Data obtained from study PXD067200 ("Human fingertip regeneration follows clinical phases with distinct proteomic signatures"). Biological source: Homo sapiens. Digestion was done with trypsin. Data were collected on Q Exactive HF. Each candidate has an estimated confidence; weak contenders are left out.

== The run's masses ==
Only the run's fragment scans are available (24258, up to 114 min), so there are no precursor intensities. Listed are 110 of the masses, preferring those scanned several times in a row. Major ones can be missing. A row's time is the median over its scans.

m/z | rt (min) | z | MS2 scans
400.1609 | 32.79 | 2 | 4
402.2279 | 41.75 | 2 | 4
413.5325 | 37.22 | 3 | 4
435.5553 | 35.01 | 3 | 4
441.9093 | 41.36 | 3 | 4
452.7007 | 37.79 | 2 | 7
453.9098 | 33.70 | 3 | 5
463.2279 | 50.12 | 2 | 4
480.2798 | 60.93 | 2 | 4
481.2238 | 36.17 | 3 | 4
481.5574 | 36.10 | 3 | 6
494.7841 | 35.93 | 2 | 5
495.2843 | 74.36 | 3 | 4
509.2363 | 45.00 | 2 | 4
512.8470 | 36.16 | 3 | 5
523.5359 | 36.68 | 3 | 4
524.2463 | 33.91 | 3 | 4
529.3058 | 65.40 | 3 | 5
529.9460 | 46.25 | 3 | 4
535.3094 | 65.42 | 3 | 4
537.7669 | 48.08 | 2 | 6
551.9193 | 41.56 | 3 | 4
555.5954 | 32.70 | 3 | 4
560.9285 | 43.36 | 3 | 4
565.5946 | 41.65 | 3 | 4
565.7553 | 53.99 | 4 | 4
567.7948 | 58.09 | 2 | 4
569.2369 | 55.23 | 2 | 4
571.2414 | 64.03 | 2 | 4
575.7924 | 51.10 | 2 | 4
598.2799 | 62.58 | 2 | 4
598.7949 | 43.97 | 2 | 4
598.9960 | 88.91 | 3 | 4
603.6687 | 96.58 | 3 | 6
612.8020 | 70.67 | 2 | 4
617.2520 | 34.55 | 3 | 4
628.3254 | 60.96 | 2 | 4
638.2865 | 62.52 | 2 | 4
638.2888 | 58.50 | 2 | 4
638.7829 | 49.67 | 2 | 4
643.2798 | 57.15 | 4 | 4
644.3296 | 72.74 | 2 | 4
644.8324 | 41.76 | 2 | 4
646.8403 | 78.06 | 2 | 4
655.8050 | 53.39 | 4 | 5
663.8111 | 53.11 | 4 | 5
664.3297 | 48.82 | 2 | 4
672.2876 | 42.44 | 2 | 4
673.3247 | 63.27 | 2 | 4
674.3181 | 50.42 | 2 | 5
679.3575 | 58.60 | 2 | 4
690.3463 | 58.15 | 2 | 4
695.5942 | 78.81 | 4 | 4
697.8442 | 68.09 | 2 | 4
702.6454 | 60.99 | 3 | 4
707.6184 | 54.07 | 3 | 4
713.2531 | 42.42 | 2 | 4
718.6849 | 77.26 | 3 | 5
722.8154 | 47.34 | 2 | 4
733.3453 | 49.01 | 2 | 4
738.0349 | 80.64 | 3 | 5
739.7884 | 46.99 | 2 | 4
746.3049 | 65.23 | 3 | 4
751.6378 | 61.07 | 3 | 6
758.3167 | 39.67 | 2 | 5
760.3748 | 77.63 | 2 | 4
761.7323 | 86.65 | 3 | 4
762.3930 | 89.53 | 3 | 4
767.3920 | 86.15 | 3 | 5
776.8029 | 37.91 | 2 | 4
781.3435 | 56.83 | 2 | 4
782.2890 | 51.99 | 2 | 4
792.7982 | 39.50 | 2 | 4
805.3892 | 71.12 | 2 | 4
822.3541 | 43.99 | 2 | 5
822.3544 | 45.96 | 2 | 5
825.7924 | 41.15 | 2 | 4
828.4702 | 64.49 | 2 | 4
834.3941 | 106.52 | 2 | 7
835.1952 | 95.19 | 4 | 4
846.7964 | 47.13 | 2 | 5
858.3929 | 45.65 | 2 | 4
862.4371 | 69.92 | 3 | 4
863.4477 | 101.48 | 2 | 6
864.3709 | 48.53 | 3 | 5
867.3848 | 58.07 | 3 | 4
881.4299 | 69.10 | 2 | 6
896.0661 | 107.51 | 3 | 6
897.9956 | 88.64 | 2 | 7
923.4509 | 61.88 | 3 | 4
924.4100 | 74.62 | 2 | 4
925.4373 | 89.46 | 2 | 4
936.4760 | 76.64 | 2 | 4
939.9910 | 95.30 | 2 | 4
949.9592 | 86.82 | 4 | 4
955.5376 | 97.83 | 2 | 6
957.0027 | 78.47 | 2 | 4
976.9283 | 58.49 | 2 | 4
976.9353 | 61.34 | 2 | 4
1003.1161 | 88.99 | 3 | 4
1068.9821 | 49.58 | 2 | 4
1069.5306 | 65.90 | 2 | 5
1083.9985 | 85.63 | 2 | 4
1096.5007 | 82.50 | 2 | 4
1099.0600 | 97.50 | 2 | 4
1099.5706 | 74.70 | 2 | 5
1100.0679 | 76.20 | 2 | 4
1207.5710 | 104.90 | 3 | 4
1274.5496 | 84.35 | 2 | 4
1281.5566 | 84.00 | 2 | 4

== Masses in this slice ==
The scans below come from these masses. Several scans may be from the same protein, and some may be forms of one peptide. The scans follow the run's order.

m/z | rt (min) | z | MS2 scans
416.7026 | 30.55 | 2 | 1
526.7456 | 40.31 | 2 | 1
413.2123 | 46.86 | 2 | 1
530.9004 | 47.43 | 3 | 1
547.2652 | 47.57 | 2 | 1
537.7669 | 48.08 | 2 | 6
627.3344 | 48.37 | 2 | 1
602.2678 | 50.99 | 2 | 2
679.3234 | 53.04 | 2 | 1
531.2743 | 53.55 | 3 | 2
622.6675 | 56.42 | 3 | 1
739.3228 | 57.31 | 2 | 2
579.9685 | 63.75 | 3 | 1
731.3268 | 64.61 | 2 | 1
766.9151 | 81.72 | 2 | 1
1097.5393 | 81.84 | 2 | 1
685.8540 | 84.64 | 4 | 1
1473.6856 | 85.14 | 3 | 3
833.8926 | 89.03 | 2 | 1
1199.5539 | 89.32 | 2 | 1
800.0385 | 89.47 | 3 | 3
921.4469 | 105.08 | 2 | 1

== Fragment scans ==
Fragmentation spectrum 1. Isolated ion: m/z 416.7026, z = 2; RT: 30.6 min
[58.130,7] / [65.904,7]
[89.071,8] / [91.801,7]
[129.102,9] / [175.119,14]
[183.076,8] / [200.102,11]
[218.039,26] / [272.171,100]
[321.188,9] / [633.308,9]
Ion assignments: 175.119 y(1) | 272.171 y(2) | 633.308 y(5) | 200.102 b(2) | 183.076 b(2)-NH3
Putative peptide: AQM[Oxidation]VDPR (prob. 0.99)
Protein: Matrix metalloproteinase-9 (MMP9, P14780)

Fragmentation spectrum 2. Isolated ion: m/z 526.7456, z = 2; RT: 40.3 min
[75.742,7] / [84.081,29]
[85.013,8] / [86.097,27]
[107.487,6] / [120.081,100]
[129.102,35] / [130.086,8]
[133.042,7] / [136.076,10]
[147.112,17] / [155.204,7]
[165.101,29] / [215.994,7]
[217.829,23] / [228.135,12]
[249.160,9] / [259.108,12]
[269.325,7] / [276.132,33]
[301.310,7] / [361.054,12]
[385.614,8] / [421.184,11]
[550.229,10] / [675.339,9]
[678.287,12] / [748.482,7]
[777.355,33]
Ion assignments: 147.112 y(1) | 421.184 y(3) | 550.229 y(4) | 678.287 y(5) | 777.355 y(6) | 276.132 b(2) | 129.102 y(1)-H2O | 130.086 y(1)-NH3 | 259.108 b(2)-NH3 | 228.135 int QV | 84.081 immonium K-NH3 | 120.081 immonium F | 133.042 immonium C(cam)
Putative peptide: FQVQEC[Carbamidomethyl]NK (prob. 0.99)
Protein: Ceruloplasmin (CP, P00450)

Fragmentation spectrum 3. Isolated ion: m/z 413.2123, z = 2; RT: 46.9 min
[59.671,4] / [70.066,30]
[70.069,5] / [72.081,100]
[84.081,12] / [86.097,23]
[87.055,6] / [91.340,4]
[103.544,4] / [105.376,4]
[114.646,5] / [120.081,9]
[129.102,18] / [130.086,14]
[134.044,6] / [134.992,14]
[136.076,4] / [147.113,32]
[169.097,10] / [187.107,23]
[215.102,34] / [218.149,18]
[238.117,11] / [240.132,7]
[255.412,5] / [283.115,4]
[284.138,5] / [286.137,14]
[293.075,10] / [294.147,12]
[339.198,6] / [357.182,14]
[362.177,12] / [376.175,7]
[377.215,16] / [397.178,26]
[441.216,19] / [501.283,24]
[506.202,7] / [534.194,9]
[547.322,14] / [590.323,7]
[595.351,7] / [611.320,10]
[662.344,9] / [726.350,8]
Ion assignments: 147.113 y(1) | 294.147 y(2) | 441.216 y(3) | 611.320 y(5) | 726.350 y(6) | 215.102 b(2) | 286.137 b(3) | 129.102 y(1)-H2O | 130.086 y(1)-NH3 | 377.215 y(3)-CH4SO | 547.322 y(5)-CH4SO | 187.107 a(2) | 72.081 immonium V | 84.081 immonium K-NH3 | 120.081 immonium F
Putative peptide: VDAVFM[Oxidation]K (prob. 0.99)
Protein: Interstitial collagenase (MMP1, P03956)

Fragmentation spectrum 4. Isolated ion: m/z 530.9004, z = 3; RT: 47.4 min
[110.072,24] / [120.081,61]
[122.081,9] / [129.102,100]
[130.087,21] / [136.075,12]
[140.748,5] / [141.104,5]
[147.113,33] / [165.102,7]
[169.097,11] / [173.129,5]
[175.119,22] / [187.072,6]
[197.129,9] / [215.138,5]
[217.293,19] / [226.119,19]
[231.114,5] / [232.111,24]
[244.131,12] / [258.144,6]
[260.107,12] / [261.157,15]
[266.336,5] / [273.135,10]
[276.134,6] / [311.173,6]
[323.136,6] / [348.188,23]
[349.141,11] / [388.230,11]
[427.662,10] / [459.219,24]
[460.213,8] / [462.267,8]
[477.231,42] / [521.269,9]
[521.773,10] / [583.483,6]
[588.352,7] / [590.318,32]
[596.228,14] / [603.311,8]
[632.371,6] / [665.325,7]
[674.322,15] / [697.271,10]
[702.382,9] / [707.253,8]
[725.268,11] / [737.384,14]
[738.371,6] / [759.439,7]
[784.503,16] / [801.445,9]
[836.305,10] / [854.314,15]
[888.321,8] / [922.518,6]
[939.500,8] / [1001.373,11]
Ion assignments: 147.113 y(1) | 261.157 y(2) | 348.188 y(3) | 477.231 y(4) | 590.318 y(5) | 737.384 y(6) | 596.228 b(5) | 725.268 b(6) | 854.314 b(7) | 427.662 b(7)^2+ | 1001.373 b(8) | 129.102 y(1)-H2O | 130.087 y(1)-NH3 | 244.131 y(2)-NH3 | 459.219 y(4)-H2O | 707.253 b(6)-H2O | 836.305 b(7)-H2O | 697.271 a(6) | 120.081 immonium F
Putative peptide: VNKDDEEFIESNK, carrying an aluminium ion in place of three protons (+23.958 Da) at an undetermined site (prob. 0.90)
Protein: Ceruloplasmin (CP, P00450)

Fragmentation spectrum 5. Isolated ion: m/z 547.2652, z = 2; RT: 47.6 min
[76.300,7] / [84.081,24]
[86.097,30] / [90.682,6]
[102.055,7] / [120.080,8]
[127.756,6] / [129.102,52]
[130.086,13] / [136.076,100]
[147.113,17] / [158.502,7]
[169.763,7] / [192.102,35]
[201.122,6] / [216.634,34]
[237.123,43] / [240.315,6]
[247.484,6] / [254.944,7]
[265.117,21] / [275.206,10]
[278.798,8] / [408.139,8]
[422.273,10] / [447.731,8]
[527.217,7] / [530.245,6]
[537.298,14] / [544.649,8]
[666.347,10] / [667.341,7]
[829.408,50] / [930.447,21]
Ion assignments: 147.113 y(1) | 275.206 y(2) | 422.273 y(3) | 537.298 y(4) | 666.347 y(5) | 829.408 y(6) | 930.447 y(7) | 265.117 b(2) | 129.102 y(1)-H2O | 130.086 y(1)-NH3 | 237.123 a(2) | 408.139 int YED | 84.081 immonium K-NH3 | 102.055 immonium E | 120.080 immonium F | 136.076 immonium Y
Putative peptide: YTYEDFKK (prob. 0.99)
Protein: Receptor-type tyrosine-protein phosphatase eta (PTPRJ, Q12913)

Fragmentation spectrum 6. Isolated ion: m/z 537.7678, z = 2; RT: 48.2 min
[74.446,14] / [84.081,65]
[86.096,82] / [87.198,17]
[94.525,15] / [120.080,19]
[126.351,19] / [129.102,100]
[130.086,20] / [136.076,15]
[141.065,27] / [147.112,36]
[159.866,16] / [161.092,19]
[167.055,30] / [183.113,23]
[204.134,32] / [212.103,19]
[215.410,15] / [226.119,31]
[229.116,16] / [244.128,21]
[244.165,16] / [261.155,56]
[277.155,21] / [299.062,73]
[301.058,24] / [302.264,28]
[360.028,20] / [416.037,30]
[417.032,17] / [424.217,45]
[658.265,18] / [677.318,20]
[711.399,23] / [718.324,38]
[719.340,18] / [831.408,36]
Ion assignments: 147.112 y(1) | 204.134 y(2) | 261.155 y(3) | 424.217 y(4) | 718.324 y(6) | 831.408 y(7) | 244.128 b(2) | 129.102 y(1)-H2O | 130.086 y(1)-NH3 | 226.119 b(2)-H2O | 84.081 immonium K-NH3 | 86.096 immonium L/I | 136.076 immonium Y
Putative peptide: DKIYMYGGK (prob. 0.99)
Protein: Attractin (ATRN, O75882)

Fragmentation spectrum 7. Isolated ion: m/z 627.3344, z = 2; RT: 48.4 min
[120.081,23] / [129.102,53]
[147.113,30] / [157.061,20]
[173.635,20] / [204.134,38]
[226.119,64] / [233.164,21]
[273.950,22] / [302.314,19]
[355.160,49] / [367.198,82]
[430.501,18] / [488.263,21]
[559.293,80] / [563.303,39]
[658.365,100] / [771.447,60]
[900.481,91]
Ion assignments: 488.263 y(4) | 559.293 y(5) | 658.365 y(6) | 771.447 y(7) | 900.481 y(8) | 563.303 y(10)^2+ | 226.119 b(3) | 355.160 int PQE
Putative peptide: GAPQEIVAANQR (prob. 0.99)
Protein: Integrin alpha-M (ITGAM, P11215)

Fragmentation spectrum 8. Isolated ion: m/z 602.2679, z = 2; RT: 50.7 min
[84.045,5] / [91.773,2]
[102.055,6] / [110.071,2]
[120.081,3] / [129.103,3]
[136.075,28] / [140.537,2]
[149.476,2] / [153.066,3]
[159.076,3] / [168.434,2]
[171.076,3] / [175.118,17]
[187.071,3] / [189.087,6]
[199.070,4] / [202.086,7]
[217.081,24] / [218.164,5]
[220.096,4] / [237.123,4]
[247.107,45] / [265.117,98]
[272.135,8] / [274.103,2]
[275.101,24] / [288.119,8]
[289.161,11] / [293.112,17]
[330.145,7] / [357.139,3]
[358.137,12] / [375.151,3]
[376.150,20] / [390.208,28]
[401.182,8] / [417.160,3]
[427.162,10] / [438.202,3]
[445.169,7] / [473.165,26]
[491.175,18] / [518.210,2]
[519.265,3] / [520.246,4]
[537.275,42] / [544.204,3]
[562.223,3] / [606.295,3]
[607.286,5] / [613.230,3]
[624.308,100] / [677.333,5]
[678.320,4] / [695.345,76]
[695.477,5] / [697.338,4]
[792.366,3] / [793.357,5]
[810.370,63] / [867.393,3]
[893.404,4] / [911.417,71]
Ion assignments: 175.118 y(1) | 289.161 y(2) | 390.208 y(3) | 537.275 y(4) | 624.308 y(5) | 695.345 y(6) | 810.370 y(7) | 911.417 y(8) | 293.112 b(2) | 272.135 y(2)-NH3 | 519.265 y(4)-H2O | 520.246 y(4)-NH3 | 606.295 y(5)-H2O | 607.286 y(5)-NH3 | 677.333 y(6)-H2O | 678.320 y(6)-NH3 | 792.366 y(7)-H2O | 893.404 y(8)-H2O | 275.101 b(2)-H2O | 376.150 b(3)-H2O | 491.175 b(4)-H2O | 102.055 a(1) | 265.117 a(2) | 159.076 int AS | 187.071 int DA | 189.087 int TD-CO | 199.070 int TD-H2O | 217.081 int TD | 274.103 int DAS | 288.119 int TDA | 375.151 int TDAS | 84.045 immonium E-H2O | 120.081 immonium F | 136.075 immonium Y
Putative peptide: EYTDASFTNR (prob. 0.99)
Protein: Ceruloplasmin (CP, P00450)

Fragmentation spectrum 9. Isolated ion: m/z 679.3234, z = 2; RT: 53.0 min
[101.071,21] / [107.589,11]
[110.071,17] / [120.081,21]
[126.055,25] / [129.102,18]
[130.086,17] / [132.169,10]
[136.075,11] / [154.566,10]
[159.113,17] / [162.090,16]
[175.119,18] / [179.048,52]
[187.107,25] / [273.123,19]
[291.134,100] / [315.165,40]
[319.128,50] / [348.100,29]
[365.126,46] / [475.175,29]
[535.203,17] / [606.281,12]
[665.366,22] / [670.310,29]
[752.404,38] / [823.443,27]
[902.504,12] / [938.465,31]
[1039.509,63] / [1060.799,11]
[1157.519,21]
Ion assignments: 665.366 y(5) | 752.404 y(6) | 823.443 y(7) | 938.465 y(8) | 1039.509 y(9) | 319.128 b(2) | 535.203 b(4) | 129.102 y(1)-H2O | 130.086 y(1)-NH3 | 291.134 a(2) | 670.310 prec-H2O^2+ | 120.081 immonium F | 136.075 immonium Y
Putative peptide: [Delta:H(2)C(2)]-EYTDASFTNRK (prob. 0.85)
Protein: Ceruloplasmin (CP, P00450)

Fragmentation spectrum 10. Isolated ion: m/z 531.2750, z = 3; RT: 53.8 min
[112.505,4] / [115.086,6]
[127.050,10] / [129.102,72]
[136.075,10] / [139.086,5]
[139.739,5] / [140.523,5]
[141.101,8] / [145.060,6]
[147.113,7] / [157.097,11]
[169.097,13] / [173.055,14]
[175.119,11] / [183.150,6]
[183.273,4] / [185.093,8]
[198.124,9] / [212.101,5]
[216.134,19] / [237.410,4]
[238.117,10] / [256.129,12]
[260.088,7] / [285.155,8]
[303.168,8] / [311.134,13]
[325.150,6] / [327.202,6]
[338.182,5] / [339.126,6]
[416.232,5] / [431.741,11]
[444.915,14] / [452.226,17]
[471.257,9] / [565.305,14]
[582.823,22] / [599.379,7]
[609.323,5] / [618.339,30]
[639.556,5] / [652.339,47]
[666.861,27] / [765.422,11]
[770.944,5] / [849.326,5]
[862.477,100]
Ion assignments: 175.119 y(1) | 338.182 y(2) | 452.226 y(3) | 565.305 y(4) | 652.339 y(5) | 765.422 y(6) | 862.477 y(7) | 431.741 y(7)^2+ | 582.823 y(10)^2+ | 618.339 y(11)^2+ | 666.861 y(12)^2+ | 444.915 y(12)^3+ | 173.055 b(2) | 260.088 b(3) | 609.323 y(11)-H2O^2+ | 339.126 b(4)-H2O | 145.060 a(2) | 141.101 int PA-CO | 157.097 int SP-CO | 169.097 int PA | 185.093 int SP | 198.124 int SK-H2O | 216.134 int SK | 238.117 int SPA-H2O | 256.129 int SPA | 285.155 int SSK-H2O | 303.168 int SSK | 471.257 int PASSK | 136.075 immonium Y
Putative peptide: GDSPASSKPISINYR (prob. 0.99)
Protein: Fibronectin (FN1, P02751)

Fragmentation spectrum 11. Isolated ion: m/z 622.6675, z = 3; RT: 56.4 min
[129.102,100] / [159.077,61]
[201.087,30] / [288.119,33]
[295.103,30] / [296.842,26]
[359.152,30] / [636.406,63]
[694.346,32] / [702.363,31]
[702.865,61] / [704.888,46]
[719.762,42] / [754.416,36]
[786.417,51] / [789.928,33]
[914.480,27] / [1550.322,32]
Ion assignments: 636.406 y(5) | 704.888 y(12)^2+ | 754.416 y(13)^2+ | 789.928 y(14)^2+ | 159.077 b(2) | 288.119 b(3) | 359.152 b(4) | 129.102 y(1)-H2O
Putative peptide: TGEAVAEKDSEITFIKK (prob. 0.90)
Protein: Complement C5 (C5, P01031)

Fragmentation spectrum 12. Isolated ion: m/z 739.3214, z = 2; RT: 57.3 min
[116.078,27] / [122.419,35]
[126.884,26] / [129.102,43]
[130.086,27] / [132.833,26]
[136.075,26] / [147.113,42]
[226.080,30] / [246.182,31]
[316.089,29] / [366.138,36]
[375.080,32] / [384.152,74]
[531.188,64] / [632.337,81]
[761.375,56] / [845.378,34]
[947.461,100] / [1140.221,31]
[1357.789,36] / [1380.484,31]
Ion assignments: 147.113 y(1) | 246.182 y(2) | 632.337 y(6) | 761.375 y(7) | 947.461 y(8) | 226.080 b(2) | 384.152 b(4) | 531.188 b(5) | 129.102 y(1)-H2O | 130.086 y(1)-NH3 | 366.138 b(4)-H2O
Putative peptide: [Gln->pyro-Glu]-QNTGM[Oxidation]WESNANVK (prob. 0.99)
Protein: Integrin alpha-M (ITGAM, P11215)

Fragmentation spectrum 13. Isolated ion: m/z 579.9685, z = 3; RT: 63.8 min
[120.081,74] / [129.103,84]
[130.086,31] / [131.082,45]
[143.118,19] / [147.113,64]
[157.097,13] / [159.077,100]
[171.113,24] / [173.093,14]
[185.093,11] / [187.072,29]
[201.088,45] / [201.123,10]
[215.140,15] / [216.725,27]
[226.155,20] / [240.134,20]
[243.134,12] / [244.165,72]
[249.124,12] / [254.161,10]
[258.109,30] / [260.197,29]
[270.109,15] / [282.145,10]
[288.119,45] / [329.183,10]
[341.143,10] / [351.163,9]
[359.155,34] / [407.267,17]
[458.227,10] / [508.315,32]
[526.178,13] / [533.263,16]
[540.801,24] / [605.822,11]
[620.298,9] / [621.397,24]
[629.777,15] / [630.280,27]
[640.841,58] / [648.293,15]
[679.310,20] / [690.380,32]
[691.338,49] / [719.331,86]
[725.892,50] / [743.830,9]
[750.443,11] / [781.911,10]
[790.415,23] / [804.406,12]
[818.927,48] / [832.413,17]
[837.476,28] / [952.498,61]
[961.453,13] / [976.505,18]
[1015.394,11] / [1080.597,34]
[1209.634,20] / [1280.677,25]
Relative to scan 11, the neutral mass is about 128.10 Da lighter. Recurring here: scan 11's b(2), b(3) and b(4). Moved by the same mass, divided by the ion's charge: that scan's y(5) to 508.315 (y(4) here), y(12)^2+ to 640.841 (y(11)^2+ here), y(13)^2+ to 690.380 (y(12)^2+ here), y(14)^2+ to 725.892 (y(13)^2+ here).
Ion assignments: 147.113 y(1) | 260.197 y(2) | 407.267 y(3) | 508.315 y(4) | 621.397 y(5) | 750.443 y(6) | 837.476 y(7) | 952.498 y(8) | 1080.597 y(9) | 540.801 y(9)^2+ | 1209.634 y(10) | 1280.677 y(11) | 640.841 y(11)^2+ | 690.380 y(12)^2+ | 725.892 y(13)^2+ | 790.415 y(14)^2+ | 818.927 y(15)^2+ | 159.077 b(2) | 288.119 b(3) | 359.155 b(4) | 458.227 b(5) | 129.103 y(1)-H2O | 130.086 y(1)-NH3 | 781.911 y(14)-NH3^2+ | 270.109 b(3)-H2O | 341.143 b(4)-H2O | 131.082 a(2) | 143.118 int AV-CO | 171.113 int AV | 173.093 int EA-CO | 187.072 int GE | 201.088 int EA | 215.140 int IT | 243.134 int EI | 249.124 int TF | 258.109 int GEA | 329.183 int AEK | 120.081 immonium F
Putative peptide: TGEAVAEKDSEITFIK (prob. 0.99)
Protein: Complement C5 (C5, P01031)

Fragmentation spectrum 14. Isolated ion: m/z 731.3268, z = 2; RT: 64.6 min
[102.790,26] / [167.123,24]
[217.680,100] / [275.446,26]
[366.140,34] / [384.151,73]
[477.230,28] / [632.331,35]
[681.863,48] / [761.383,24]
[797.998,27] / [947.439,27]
Compared with scan 12, this peptide measures about 15.99 Da lighter. The peaks in common include scan 12's b(4), y(6) and y(7).
Ion assignments: 632.331 y(6) | 761.383 y(7) | 384.151 b(4) | 366.140 b(4)-H2O
Putative peptide: [Gln->pyro-Glu]-QNTGMWESNANVK (prob. 0.90)
Protein: Integrin alpha-M (ITGAM, P11215)

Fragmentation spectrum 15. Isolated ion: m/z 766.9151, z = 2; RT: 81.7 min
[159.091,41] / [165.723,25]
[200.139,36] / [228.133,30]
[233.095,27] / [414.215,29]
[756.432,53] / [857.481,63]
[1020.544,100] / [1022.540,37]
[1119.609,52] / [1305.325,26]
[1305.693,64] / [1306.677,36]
Ion assignments: 756.432 y(8) | 857.481 y(9) | 1020.544 y(10) | 1119.609 y(11) | 1305.693 y(12) | 228.133 b(2) | 414.215 b(3) | 200.139 a(2) | 159.091 immonium W
Putative peptide: QVWVYTGASVLGPR (prob. 0.90)
Protein: Matrix metalloproteinase-9 (MMP9, P14780)

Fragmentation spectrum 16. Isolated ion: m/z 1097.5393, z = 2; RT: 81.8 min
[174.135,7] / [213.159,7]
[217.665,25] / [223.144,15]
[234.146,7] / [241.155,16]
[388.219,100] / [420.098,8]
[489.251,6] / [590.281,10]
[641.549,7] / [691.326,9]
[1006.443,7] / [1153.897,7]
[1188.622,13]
Ion assignments: 234.146 y(2) | 388.219 y(4) | 1188.622 y(11) | 241.155 b(2) | 590.281 b(5) | 691.326 b(6) | 1006.443 b(10) | 223.144 b(2)-H2O | 213.159 a(2)
Putative peptide: [Delta:H(2)C(2)]-ITYGETGGNSPVQEFTVPGSK (prob. 0.40)
Protein: Fibronectin (FN1, P02751), if the peptide is right

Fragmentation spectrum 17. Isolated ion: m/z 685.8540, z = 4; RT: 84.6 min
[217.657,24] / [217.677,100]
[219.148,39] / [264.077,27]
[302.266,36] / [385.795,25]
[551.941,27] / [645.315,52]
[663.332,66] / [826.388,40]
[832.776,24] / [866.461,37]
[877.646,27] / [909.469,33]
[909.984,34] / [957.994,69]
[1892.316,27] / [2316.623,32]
Ion assignments: -
Putative peptide: unidentified

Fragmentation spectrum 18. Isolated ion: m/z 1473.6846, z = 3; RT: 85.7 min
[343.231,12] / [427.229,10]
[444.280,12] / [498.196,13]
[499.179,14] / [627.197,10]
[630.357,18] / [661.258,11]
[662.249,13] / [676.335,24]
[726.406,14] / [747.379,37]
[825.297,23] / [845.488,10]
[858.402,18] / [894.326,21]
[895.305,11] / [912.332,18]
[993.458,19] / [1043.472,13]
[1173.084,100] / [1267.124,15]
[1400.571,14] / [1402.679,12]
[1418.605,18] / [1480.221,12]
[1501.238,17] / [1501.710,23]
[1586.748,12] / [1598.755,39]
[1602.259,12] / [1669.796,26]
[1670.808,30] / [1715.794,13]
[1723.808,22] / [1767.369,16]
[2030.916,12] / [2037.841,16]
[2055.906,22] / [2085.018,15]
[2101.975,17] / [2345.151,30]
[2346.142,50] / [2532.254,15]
Ion assignments: 343.231 y(3) | 444.280 y(4) | 630.357 y(5) | 1501.710 y(12) | 1598.755 y(13) | 1669.796 y(14) | 2345.151 y(21) | 1173.084 y(21)^2+ | 498.196 b(5)-H2O | 499.179 b(5)-NH3 | 661.258 b(6)-H2O | 825.297 b(7)-NH3 | 912.332 b(8)-NH3 | 1670.808 y(14) M+1 | 2346.142 y(21) M+1
Putative peptide: NNEGTYYSPN[Deamidated]YNPQSRSVPPSASHVAPTETFTYEWTVPK as its M+2 isotope (prob. 0.25) / NNEGTYYSPNYN[Deamidated]PQSRSVPPSASHVAPTETFTYEWTVPK as its M+2 isotope (prob. 0.20) / NNEGTYYSPNYNPQ[Deamidated]SRSVPPSASHVAPTETFTYEWTVPK as its M+2 isotope (prob. 0.05)
Protein: Ceruloplasmin (CP, P00450), if the peptide is right

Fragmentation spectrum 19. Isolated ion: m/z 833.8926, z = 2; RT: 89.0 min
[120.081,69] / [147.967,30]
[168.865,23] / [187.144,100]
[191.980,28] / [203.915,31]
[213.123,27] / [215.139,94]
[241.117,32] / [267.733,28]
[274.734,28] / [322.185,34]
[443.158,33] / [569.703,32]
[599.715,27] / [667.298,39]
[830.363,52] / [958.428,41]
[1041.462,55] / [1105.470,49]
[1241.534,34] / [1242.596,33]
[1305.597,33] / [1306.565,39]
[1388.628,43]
Ion assignments: 322.185 y(2) | 667.298 y(5) | 830.363 y(6) | 958.428 y(7) | 1105.470 y(8) | 1305.597 y(10) | 215.139 b(2) | 1041.462 y(8)-CH4SO | 187.144 a(2) | 120.081 immonium F
Putative peptide: TLFSLM[Oxidation]QYSEEFR (prob. 0.99)
Protein: Integrin alpha-M (ITGAM, P11215)

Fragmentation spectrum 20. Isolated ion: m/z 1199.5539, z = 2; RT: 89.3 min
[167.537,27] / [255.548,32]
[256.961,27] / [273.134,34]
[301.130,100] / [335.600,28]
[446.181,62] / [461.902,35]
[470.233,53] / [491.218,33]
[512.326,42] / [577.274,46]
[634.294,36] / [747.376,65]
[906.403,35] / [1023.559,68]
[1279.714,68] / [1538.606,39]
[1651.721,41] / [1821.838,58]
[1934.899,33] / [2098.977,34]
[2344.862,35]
Ion assignments: 470.233 y(4) | 906.403 y(8) | 1651.721 y(14) | 1821.838 y(16) | 1934.899 y(17) | 301.130 b(2) | 577.274 b(4) | 634.294 b(5) | 747.376 b(6) | 446.181 b(3)-H2O | 273.134 a(2)
Putative peptide: HYYIGIIETTWDYASDHGEK (prob. 0.90)
Protein: Ceruloplasmin (CP, P00450)

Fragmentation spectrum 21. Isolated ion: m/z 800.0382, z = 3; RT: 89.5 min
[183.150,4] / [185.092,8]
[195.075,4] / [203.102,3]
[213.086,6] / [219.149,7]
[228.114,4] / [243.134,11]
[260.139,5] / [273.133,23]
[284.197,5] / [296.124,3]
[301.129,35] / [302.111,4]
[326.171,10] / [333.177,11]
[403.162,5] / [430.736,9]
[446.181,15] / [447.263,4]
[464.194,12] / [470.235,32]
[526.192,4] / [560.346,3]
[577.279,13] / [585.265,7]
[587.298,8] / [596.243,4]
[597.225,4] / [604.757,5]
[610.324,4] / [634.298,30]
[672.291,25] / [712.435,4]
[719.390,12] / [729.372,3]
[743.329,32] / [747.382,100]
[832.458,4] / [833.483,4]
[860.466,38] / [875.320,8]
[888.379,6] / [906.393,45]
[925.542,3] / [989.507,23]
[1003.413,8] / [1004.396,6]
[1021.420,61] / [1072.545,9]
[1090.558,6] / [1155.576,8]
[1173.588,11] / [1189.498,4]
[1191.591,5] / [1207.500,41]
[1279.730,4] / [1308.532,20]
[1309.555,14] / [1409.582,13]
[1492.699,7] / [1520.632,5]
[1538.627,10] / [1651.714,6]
The same neutral mass as scan 20, at another charge and at about the same time. Shared peaks include that scan's b(2), b(4), b(5), b(6), y(4), y(8) and y(14).
Ion assignments: 333.177 y(3) | 470.235 y(4) | 585.265 y(5) | 672.291 y(6) | 743.329 y(7) | 906.393 y(8) | 1021.420 y(9) | 1207.500 y(10) | 1308.532 y(11) | 1409.582 y(12) | 1538.627 y(13) | 1651.714 y(14) | 301.129 b(2) | 464.194 b(3) | 577.279 b(4) | 634.298 b(5) | 747.382 b(6) | 860.466 b(7) | 430.736 b(7)^2+ | 989.507 b(8) | 1090.558 b(9) | 1191.591 b(10) | 1492.699 b(12) | 888.379 y(8)-H2O | 1003.413 y(9)-H2O | 1004.396 y(9)-NH3 | 1189.498 y(10)-H2O | 1520.632 y(13)-H2O | 446.181 b(3)-H2O | 729.372 b(6)-H2O | 1072.545 b(9)-H2O | 1173.588 b(10)-H2O | 587.298 b(10)-H2O^2+ | 273.133 a(2) | 719.390 a(6) | 185.092 int TT-H2O | 203.102 int TT | 243.134 int IE | 284.197 int IGI | 302.111 int WD | 403.162 int TWD | 447.263 int YIGI
Putative peptide: HYYIGIIETTWDYASDHGEK (prob. 0.99)
Protein: Ceruloplasmin (CP, P00450)

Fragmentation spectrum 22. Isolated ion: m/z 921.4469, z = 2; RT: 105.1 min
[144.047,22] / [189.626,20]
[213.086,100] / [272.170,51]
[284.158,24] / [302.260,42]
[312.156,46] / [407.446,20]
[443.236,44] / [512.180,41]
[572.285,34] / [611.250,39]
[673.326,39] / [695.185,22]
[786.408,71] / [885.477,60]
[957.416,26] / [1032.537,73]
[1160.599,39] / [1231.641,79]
Ion assignments: 272.170 y(2) | 443.236 y(4) | 572.285 y(5) | 673.326 y(6) | 786.408 y(7) | 885.477 y(8) | 1032.537 y(9) | 1160.599 y(10) | 1231.641 y(11) | 512.180 b(5) | 611.250 b(6) | 957.416 b(9) | 213.086 int PD | 312.156 int VPD
Putative peptide: C[Pyro-carbamidomethyl]GVPDVAQFVLTEGNPR (prob. 0.70)
Protein: Interstitial collagenase (MMP1, P03956), if the peptide is right

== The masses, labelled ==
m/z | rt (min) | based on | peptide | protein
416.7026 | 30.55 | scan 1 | AQM[Oxidation]VDPR | MMP9
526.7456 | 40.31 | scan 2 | FQVQEC[Carbamidomethyl]NK | CP
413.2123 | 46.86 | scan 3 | VDAVFM[Oxidation]K | MMP1
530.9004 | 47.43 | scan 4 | VNKDDEEFIESNK plus an aluminium ion in place of three protons (+23.958 Da), site not determined | CP
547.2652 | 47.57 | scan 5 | YTYEDFKK | PTPRJ
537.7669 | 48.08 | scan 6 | DKIYMYGGK | ATRN
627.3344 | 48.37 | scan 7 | GAPQEIVAANQR | ITGAM
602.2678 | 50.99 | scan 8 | EYTDASFTNR | CP
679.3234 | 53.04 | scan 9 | [Delta:H(2)C(2)]-EYTDASFTNRK | CP
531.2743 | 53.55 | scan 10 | GDSPASSKPISINYR | FN1
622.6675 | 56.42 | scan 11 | TGEAVAEKDSEITFIKK | C5
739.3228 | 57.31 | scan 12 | [Gln->pyro-Glu]-QNTGM[Oxidation]WESNANVK | ITGAM
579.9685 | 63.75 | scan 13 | TGEAVAEKDSEITFIK | C5
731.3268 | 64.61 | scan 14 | [Gln->pyro-Glu]-QNTGMWESNANVK | ITGAM
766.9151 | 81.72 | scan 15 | QVWVYTGASVLGPR | MMP9
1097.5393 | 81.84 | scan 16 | [Delta:H(2)C(2)]-ITYGETGGNSPVQEFTVPGSK (only a guess) | FN1, if the peptide is right
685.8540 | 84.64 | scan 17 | no label | -
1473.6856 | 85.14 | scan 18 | NNEGTYYSPN[Deamidated]YNPQSRSVPPSASHVAPTETFTYEWTVPK as its M+2 isotope (only a guess) | CP, if the peptide is right
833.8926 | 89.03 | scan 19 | TLFSLM[Oxidation]QYSEEFR | ITGAM
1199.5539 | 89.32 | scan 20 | HYYIGIIETTWDYASDHGEK | CP
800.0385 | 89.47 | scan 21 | HYYIGIIETTWDYASDHGEK | CP
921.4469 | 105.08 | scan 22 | C[Pyro-carbamidomethyl]GVPDVAQFVLTEGNPR (uncertain) | MMP1, if the peptide is right

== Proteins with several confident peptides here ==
- Scans 1 and 15: 2 peptides of Matrix metalloproteinase-9 (MMP9, P14780). These scans cover residues 586-599 and 639-645 of its 707 residues.
- Scans 2, 4, 8, 9, 20 and 21: 5 peptides of Ceruloplasmin (CP, P00450). These scans cover residues 23-42, 352-359, 427-437 and 945-957 of its 1065 residues. Scan 18 may belong here too.
- Scans 7, 12, 14 and 19: 3 peptides of Integrin alpha-M (ITGAM, P11215). These scans cover residues 49-60, 185-197 and 437-449 of its 1152 residues.
- Scans 11 and 13: 2 peptides of Complement C5 (C5, P01031). These scans cover residues 1587-1603 of its 1676 residues.